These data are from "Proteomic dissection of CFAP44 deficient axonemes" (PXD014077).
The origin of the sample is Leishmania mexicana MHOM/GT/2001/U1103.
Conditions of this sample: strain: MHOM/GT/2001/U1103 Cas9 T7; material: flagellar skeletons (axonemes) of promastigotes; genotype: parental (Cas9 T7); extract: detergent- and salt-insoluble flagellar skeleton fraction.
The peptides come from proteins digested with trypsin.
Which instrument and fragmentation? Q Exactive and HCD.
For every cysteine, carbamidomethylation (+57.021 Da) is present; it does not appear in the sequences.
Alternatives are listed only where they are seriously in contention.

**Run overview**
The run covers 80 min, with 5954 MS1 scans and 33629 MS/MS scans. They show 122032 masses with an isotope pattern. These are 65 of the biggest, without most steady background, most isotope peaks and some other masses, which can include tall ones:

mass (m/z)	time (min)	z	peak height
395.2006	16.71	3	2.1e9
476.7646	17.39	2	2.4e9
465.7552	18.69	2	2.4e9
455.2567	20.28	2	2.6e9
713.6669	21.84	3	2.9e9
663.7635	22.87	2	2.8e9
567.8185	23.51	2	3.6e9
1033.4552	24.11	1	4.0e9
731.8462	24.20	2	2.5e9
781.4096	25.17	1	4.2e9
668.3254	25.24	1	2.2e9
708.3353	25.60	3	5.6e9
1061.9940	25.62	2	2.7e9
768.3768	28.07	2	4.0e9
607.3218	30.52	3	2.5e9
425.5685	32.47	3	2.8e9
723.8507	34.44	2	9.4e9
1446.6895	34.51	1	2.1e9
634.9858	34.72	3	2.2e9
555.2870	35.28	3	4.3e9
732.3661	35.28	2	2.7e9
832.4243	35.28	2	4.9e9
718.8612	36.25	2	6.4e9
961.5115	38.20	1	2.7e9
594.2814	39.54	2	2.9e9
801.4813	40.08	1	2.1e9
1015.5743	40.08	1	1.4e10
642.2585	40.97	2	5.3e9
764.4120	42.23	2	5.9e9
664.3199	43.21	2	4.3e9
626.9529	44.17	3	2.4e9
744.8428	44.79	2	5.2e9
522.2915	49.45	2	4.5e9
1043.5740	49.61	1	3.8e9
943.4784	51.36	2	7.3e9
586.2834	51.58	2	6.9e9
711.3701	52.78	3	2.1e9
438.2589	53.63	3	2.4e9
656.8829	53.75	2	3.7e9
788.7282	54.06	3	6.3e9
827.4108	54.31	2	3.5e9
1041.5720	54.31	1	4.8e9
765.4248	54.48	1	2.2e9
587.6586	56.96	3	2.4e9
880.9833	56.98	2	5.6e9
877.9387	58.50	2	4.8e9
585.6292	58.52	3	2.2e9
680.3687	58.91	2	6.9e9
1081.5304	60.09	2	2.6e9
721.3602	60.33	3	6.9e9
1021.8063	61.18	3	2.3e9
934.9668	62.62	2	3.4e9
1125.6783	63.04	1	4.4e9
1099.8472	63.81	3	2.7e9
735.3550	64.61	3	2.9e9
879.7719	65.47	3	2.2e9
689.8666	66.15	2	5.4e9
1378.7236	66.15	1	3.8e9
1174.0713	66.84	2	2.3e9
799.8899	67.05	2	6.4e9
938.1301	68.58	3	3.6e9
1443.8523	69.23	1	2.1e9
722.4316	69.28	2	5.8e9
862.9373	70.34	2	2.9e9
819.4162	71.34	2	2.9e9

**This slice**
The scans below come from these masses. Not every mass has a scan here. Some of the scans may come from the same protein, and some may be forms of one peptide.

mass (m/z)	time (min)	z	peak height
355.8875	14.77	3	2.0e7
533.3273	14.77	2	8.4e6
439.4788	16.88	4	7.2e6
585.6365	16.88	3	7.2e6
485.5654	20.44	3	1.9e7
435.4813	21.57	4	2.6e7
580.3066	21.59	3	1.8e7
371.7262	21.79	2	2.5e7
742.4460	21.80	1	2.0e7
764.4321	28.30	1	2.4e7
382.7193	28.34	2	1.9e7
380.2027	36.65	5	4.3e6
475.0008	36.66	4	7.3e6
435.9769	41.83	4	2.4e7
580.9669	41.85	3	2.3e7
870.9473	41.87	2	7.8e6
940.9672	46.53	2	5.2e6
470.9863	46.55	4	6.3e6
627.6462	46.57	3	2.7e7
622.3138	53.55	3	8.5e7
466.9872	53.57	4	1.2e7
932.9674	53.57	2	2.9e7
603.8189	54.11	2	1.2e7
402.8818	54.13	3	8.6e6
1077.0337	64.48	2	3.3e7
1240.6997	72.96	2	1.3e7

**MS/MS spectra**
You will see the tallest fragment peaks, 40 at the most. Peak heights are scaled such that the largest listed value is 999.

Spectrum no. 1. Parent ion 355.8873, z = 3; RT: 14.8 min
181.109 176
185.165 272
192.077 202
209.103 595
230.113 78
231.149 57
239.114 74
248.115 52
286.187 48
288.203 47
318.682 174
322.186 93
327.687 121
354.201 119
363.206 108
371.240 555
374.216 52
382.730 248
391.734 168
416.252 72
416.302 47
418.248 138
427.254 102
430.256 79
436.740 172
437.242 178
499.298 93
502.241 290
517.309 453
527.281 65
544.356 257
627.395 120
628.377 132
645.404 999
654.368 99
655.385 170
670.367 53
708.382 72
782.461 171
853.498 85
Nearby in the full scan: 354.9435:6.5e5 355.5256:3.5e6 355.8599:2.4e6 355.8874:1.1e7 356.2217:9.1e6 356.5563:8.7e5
Assigned peaks:
a2: 185.17
y2-NH3: 286.19
internal-IAH: 322.19
y6-H2O(2+): 382.73
y6(2+): 391.73
y3: 416.30
y7-H2O(2+): 418.25
y7(2+): 427.25
internal-TQLR: 499.30
y4: 544.36
y5-H2O: 627.40
y5-NH3: 628.38
y5: 645.40
y6: 782.46
y7: 853.50
Matches:
- VIAHTQLRK, probability 90%
Protein: Ribosomal protein L3 (LMXM_31_3130, E9B396)

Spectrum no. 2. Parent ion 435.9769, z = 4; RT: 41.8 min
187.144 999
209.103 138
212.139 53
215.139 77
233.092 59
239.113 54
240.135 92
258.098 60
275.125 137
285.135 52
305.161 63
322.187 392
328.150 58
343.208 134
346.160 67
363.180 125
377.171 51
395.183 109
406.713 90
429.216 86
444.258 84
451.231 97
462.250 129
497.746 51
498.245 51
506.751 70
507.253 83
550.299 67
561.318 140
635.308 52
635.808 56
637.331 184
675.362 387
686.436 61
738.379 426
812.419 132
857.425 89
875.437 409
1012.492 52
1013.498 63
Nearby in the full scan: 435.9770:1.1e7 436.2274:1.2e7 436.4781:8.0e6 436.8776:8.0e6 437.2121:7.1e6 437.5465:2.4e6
Assigned peaks:
a2: 187.14
internal-AH: 209.10
b2: 215.14
internal-HT: 239.11
internal-HH: 275.13
y2-NH3: 305.16
y2: 322.19
internal-AHH: 346.16
internal-WAH: 395.18
y7-H2O(2+): 429.22
y3: 451.23
y8-H2O(2+): 497.75
y8-H2O(2+) iso1: 498.25
y8(2+): 506.75
y8(2+) iso1: 507.25
y4: 550.30
y10(2+): 635.31
y10(2+) iso1: 635.81
y5: 637.33
y6: 738.38
y7-H2O: 857.43
y7: 875.44
y8: 1012.49
y8 iso1: 1013.50
Matches:
- TIGTVWAHHTSVEFR, probability 99%
Protein: Ribosomal protein L3 (LMXM_31_3130, E9B396)
Another precursor seems to contribute: YDAFHNVVMGR/3 at m/z 436.88, with y3 363.18, y4 462.25, y5 561.32, y6 675.36, y7 812.42

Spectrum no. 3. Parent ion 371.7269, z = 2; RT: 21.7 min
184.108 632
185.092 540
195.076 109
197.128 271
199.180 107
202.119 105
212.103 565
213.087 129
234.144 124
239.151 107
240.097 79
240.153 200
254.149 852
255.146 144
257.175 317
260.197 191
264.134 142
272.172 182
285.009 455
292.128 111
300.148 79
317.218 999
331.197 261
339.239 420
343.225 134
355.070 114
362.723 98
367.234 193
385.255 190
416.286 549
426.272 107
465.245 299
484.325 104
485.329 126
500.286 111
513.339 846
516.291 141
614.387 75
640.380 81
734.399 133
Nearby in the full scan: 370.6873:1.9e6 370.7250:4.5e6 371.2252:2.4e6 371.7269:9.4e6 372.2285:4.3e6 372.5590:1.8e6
Assigned peaks:
internal-PV: 197.13
a2: 202.12
b2-H2O: 212.10
b2-NH3: 213.09
internal-PVG: 254.15
y5(2+): 257.18
y2: 260.20
y3: 317.22
precursor-H2O(2+): 362.72
internal-PVGL: 367.23
y4: 416.29
b5-H2O: 465.25
y5: 513.34
y6: 614.39
Matches:
- QTPVGLK, probability 90%
Protein: Ribosomal protein L3 (LMXM_31_3130, E9B396)

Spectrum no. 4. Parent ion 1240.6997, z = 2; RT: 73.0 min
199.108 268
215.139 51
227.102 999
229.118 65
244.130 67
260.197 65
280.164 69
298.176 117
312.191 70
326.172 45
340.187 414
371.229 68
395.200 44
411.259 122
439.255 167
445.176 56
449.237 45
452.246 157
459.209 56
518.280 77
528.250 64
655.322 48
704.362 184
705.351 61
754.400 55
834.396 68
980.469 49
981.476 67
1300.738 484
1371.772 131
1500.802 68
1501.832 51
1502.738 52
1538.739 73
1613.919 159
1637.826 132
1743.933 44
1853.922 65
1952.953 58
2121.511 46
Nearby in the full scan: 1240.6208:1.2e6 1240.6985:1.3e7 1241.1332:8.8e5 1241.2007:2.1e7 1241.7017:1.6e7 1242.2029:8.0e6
Assigned peaks:
b2: 229.12
internal-PVT-H2O: 280.16
internal-PVT: 298.18
y3: 395.20
internal-PVTI: 411.26
b7: 754.40
y12: 1300.74
y13: 1371.77
y14: 1500.80
y15: 1613.92
Matches:
- EVVEPVTILEAPPMVIVGIVGYR, probability 90%
Protein: Ribosomal protein L3 (LMXM_31_3130, E9B396)

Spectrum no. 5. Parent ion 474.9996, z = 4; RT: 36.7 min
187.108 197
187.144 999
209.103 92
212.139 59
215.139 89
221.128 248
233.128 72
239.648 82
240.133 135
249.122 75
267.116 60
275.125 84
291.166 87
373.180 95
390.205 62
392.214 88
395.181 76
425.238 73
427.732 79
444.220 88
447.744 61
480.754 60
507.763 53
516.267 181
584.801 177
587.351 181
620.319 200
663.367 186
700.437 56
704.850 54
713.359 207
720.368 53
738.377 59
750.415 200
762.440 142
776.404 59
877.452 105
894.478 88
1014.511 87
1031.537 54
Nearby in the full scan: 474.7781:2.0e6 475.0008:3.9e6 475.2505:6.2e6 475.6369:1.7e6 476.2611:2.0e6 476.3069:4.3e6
Against scan 2, the neutral mass is about 156.09 Da heavier. Shared peaks include scan 2's b2. Moved by the same mass, divided by the ion's charge: scan 2's y6 to 894.48 (y7 here), y7 to 1031.54 (y8 here), y8(2+) to 584.80 (y9(2+) here), y10(2+) to 713.36 (y11(2+) here).
Assigned peaks:
internal-SV: 187.11
a2: 187.14
internal-AH: 209.10
b2: 215.14
y3(2+): 239.65
internal-HH: 275.13
y9(3+): 390.21
internal-WAH: 395.18
y7(2+): 447.74
y8-NH3(2+): 507.76
y8(2+): 516.27
y9(2+): 584.80
y10(2+): 620.32
y11-NH3(2+): 704.85
y11(2+): 713.36
y6-NH3: 776.40
y7-NH3: 877.45
y7: 894.48
y8-NH3: 1014.51
y8: 1031.54
Matches:
- TIGTVWAHHTSVEFRR, probability 90%
Protein: Ribosomal protein L3 (LMXM_31_3130, E9B396)

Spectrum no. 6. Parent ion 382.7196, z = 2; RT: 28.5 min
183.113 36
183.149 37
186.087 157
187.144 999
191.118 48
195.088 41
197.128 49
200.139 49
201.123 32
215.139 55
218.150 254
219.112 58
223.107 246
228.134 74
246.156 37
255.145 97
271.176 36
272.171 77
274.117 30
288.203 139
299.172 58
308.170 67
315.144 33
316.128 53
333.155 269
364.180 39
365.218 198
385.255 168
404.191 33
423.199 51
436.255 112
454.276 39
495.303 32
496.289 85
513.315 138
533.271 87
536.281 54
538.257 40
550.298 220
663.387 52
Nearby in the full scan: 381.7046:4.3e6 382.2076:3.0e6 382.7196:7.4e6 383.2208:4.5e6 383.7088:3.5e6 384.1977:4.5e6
Assigned peaks:
internal-NA: 186.09
a2: 187.14
internal-AF-CO: 191.12
b2-H2O: 197.13
y2-H2O: 200.14
y2-NH3: 201.12
b2: 215.14
y2: 218.15
internal-AF: 219.11
internal-LN: 228.13
internal-LNA: 299.17
internal-NAF: 333.16
y3: 365.22
internal-NAFA: 404.19
y4: 436.26
y5-NH3: 533.27
y5: 550.30
y6: 663.39
Matches:
- TLNAFAK, probability 99%
Protein: Ribosomal protein L3 (LMXM_31_3130, E9B396)

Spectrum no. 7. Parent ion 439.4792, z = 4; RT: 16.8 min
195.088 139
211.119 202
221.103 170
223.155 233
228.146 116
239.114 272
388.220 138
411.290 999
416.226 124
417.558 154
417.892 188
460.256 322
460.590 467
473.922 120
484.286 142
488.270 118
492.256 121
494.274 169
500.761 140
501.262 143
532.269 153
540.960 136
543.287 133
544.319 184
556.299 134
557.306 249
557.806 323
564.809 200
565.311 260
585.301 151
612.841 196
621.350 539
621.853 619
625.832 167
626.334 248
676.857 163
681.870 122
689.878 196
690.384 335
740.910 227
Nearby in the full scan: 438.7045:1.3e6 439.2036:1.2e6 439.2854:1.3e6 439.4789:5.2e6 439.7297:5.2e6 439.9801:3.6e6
Assigned peaks:
y4: 388.22
y12(3+): 460.26
y12(3+) iso1: 460.59
internal-IVRD: 484.29
y5: 544.32
y10-NH3(2+): 556.30
y10(2+): 564.81
y10(2+) iso1: 565.31
y11-NH3(2+): 612.84
y11(2+): 621.35
y11(2+) iso1: 621.85
y12(2+): 689.88
Matches:
- AGM[+15.9949]THIVRDVDRPGSK, probability 90%
Protein: Ribosomal protein L3 (LMXM_31_3130, E9B396)

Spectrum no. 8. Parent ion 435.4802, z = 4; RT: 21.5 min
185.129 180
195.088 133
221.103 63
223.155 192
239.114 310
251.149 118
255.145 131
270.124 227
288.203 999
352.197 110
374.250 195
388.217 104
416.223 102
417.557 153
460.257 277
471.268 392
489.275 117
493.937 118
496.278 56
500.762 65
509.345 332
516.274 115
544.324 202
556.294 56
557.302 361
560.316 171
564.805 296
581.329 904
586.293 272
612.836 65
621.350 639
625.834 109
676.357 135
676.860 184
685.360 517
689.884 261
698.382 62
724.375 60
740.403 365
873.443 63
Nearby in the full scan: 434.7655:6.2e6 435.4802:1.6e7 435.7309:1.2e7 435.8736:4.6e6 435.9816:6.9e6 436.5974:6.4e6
Against scan 7, this peptide measures about 16.00 Da lighter. The peaks in common include that scan's y4, y5, y10(2+), y11(2+), y12(2+) and y12(3+).
Assigned peaks:
internal-THI: 352.20
y4: 388.22
y12(3+): 460.26
y13(3+): 493.94
y5: 544.32
y10-NH3(2+): 556.29
y10(2+): 564.81
y11-NH3(2+): 612.84
y11(2+): 621.35
b12(2+): 676.36
b12(2+) iso1: 676.86
y12(2+): 689.88
y13(2+): 740.40
y8: 873.44
Matches:
- AGMTHIVRDVDRPGSK, probability 90%
Protein: Ribosomal protein L3 (LMXM_31_3130, E9B396)

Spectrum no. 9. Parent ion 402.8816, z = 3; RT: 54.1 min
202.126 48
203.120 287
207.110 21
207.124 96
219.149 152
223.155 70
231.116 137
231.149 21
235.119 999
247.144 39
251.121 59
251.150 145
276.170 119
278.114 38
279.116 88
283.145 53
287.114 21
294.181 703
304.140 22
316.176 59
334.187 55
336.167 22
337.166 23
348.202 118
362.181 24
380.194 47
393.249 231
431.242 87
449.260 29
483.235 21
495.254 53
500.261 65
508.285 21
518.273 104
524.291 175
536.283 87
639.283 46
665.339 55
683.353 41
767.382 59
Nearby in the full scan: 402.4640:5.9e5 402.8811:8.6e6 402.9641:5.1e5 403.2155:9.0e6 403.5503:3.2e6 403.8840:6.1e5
Assigned peaks:
internal-MV-CO: 203.12
a2: 207.12
internal-VF-CO: 219.15
internal-HL-CO: 223.16
internal-MV: 231.12
b2: 235.12
internal-VF: 247.14
internal-FM-CO: 251.12
internal-HL: 251.15
y2-H2O: 276.17
internal-FM: 279.12
y2: 294.18
b3: 348.20
y3: 393.25
b4-H2O: 431.24
a5: 508.29
b5-H2O: 518.27
y4: 524.29
b5: 536.28
b6-H2O: 665.34
b6: 683.35
Matches:
- PHLTSFMVFK, probability 99%
Protein: Ribosomal protein L3 (LMXM_31_3130, E9B396)

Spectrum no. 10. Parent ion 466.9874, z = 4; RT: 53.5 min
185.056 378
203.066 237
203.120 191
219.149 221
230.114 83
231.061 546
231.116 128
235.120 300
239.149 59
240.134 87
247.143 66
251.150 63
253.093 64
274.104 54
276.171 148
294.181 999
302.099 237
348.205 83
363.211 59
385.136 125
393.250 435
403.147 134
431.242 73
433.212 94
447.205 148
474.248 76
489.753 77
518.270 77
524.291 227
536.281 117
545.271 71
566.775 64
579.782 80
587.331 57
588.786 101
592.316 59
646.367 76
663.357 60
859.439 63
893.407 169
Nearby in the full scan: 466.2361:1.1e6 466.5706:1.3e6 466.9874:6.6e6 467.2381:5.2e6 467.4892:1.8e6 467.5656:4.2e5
Against scan 9, this peptide measures about 658.30 Da heavier. The peaks in common include that scan's y2, y3 and y4. Shifted by that mass: that scan's b2 to 893.41 (b8 here).
Assigned peaks:
a2: 203.07
internal-MV-CO: 203.12
internal-VF-CO: 219.15
internal-TQ: 230.11
b2: 231.06
internal-MV: 231.12
internal-PH: 235.12
internal-VF: 247.14
internal-HL: 251.15
a3: 274.10
y2-H2O: 276.17
y2: 294.18
b3: 302.10
internal-PHL: 348.21
b4-H2O: 385.14
y3: 393.25
b4: 403.15
b8(2+): 447.21
y4: 524.29
internal-PHLTS: 536.28
b10-H2O(2+): 545.27
b11-H2O(2+): 588.79
y7: 859.44
b8: 893.41
Matches:
- DDATQKPHLTSFMVFK, probability 99%
Protein: Ribosomal protein L3 (LMXM_31_3130, E9B396)

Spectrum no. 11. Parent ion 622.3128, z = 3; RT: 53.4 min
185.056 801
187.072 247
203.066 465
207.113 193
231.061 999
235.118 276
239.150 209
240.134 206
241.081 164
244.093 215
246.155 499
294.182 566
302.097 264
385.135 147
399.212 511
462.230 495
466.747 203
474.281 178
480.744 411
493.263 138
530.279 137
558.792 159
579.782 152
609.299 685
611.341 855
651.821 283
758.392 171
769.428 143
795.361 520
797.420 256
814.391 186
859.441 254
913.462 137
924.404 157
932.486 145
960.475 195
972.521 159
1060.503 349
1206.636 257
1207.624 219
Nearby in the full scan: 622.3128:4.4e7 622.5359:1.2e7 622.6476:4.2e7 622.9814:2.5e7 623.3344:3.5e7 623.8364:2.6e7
The same neutral mass as scan 10, at another charge and at about the same time. The peaks in common include scan 10's b2, b3, y2 and y7.
Assigned peaks:
a2: 203.07
b2: 231.06
y2: 294.18
b3: 302.10
b4-H2O: 385.14
y6: 758.39
y7: 859.44
y8: 972.52
y10: 1206.64
Matches:
- DDATQKPHLTSFMVFK, probability 90%
Protein: Ribosomal protein L3 (LMXM_31_3130, E9B396)

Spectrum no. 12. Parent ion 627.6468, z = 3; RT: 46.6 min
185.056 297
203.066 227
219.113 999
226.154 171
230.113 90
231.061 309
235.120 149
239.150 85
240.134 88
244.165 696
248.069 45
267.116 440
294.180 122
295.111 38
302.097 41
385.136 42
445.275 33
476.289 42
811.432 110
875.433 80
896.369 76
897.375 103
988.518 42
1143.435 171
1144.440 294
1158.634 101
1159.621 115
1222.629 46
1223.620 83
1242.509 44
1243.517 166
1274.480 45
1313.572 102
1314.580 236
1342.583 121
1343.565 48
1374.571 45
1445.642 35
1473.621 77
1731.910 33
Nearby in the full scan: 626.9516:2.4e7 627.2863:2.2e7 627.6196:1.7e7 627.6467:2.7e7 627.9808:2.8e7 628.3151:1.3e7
Relative to scan 10, this peptide measures about 16.00 Da heavier. Shared peaks include scan 10's b2, b3 and y2. Shifted by that mass: that scan's y7 to 875.43.
Assigned peaks:
a2: 203.07
b2: 231.06
y2: 294.18
b3: 302.10
b4-H2O: 385.14
y4-CH4SO: 476.29
y7-CH4SO: 811.43
y7: 875.43
y8: 988.52
y10-CH4SO: 1158.63
y10: 1222.63
Matches:
- DDATQKPHLTSFM[+15.9949]VFK, probability 90%
Protein: Ribosomal protein L3 (LMXM_31_3130, E9B396)

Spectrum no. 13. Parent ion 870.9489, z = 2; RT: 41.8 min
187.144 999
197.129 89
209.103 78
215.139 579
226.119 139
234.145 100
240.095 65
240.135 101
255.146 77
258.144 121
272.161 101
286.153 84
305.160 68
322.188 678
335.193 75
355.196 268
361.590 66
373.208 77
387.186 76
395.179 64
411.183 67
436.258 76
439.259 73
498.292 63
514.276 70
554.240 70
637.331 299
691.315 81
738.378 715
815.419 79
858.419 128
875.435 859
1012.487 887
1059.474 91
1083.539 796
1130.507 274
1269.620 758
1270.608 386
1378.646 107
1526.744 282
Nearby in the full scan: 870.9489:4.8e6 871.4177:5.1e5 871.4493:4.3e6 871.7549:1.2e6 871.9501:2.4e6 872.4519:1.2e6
The same neutral mass as scan 2, in a different charge state and at about the same time. Shared peaks include scan 2's b2, y2, y5, y6, y7 and y8.
Assigned peaks:
a2: 187.14
b2-H2O: 197.13
internal-AH: 209.10
b2: 215.14
internal-GTV-H2O: 240.14
internal-GTV: 258.14
b3: 272.16
internal-VW: 286.15
y2-NH3: 305.16
y2: 322.19
b4-H2O: 355.20
b4: 373.21
internal-WAH: 395.18
y5: 637.33
y6: 738.38
y7: 875.44
y8: 1012.49
y9: 1083.54
y10: 1269.62
y13: 1526.74
Matches:
- TIGTVWAHHTSVEFR, probability 99%
Protein: Ribosomal protein L3 (LMXM_31_3130, E9B396)

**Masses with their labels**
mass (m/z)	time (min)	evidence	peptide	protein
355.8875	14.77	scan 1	VIAHTQLRK	Ribosomal protein L3 (E9B396)
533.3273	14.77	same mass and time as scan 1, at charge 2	VIAHTQLRK	Ribosomal protein L3 (E9B396)
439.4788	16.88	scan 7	AGM[+15.9949]THIVRDVDRPGSK	Ribosomal protein L3 (E9B396)
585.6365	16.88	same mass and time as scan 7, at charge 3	AGM[+15.9949]THIVRDVDRPGSK	Ribosomal protein L3 (E9B396)
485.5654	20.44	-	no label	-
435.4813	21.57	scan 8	AGMTHIVRDVDRPGSK	Ribosomal protein L3 (E9B396)
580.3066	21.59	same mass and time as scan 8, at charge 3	AGMTHIVRDVDRPGSK	Ribosomal protein L3 (E9B396)
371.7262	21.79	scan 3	QTPVGLK	Ribosomal protein L3 (E9B396)
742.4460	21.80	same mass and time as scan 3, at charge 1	QTPVGLK	Ribosomal protein L3 (E9B396)
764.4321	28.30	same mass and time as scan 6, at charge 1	TLNAFAK	Ribosomal protein L3 (E9B396)
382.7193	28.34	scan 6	TLNAFAK	Ribosomal protein L3 (E9B396)
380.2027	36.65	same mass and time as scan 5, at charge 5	TIGTVWAHHTSVEFRR	Ribosomal protein L3 (E9B396)
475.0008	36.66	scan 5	TIGTVWAHHTSVEFRR	Ribosomal protein L3 (E9B396)
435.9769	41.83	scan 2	TIGTVWAHHTSVEFR	Ribosomal protein L3 (E9B396)
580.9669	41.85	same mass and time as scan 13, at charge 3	TIGTVWAHHTSVEFR	Ribosomal protein L3 (E9B396)
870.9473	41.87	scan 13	TIGTVWAHHTSVEFR	Ribosomal protein L3 (E9B396)
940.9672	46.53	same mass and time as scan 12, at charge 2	DDATQKPHLTSFM[+15.9949]VFK	Ribosomal protein L3 (E9B396)
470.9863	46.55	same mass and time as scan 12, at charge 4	DDATQKPHLTSFM[+15.9949]VFK	Ribosomal protein L3 (E9B396)
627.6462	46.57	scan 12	DDATQKPHLTSFM[+15.9949]VFK	Ribosomal protein L3 (E9B396)
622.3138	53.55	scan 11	DDATQKPHLTSFMVFK	Ribosomal protein L3 (E9B396)
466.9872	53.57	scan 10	DDATQKPHLTSFMVFK	Ribosomal protein L3 (E9B396)
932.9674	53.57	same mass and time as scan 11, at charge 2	DDATQKPHLTSFMVFK	Ribosomal protein L3 (E9B396)
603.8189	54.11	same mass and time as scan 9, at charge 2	PHLTSFMVFK	Ribosomal protein L3 (E9B396)
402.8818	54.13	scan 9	PHLTSFMVFK	Ribosomal protein L3 (E9B396)
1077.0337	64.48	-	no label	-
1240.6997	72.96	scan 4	EVVEPVTILEAPPMVIVGIVGYR	Ribosomal protein L3 (E9B396)

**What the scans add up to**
- Scans 1, 2, 3, 4, 5, 6, 7, 8, 9, 10, 11, 12 and 13: 9 peptides of Ribosomal protein L3 (LMXM_31_3130, E9B396). These scans cover residues 35-66, 71-116, 149-155 and 162-170 of its 419 residues.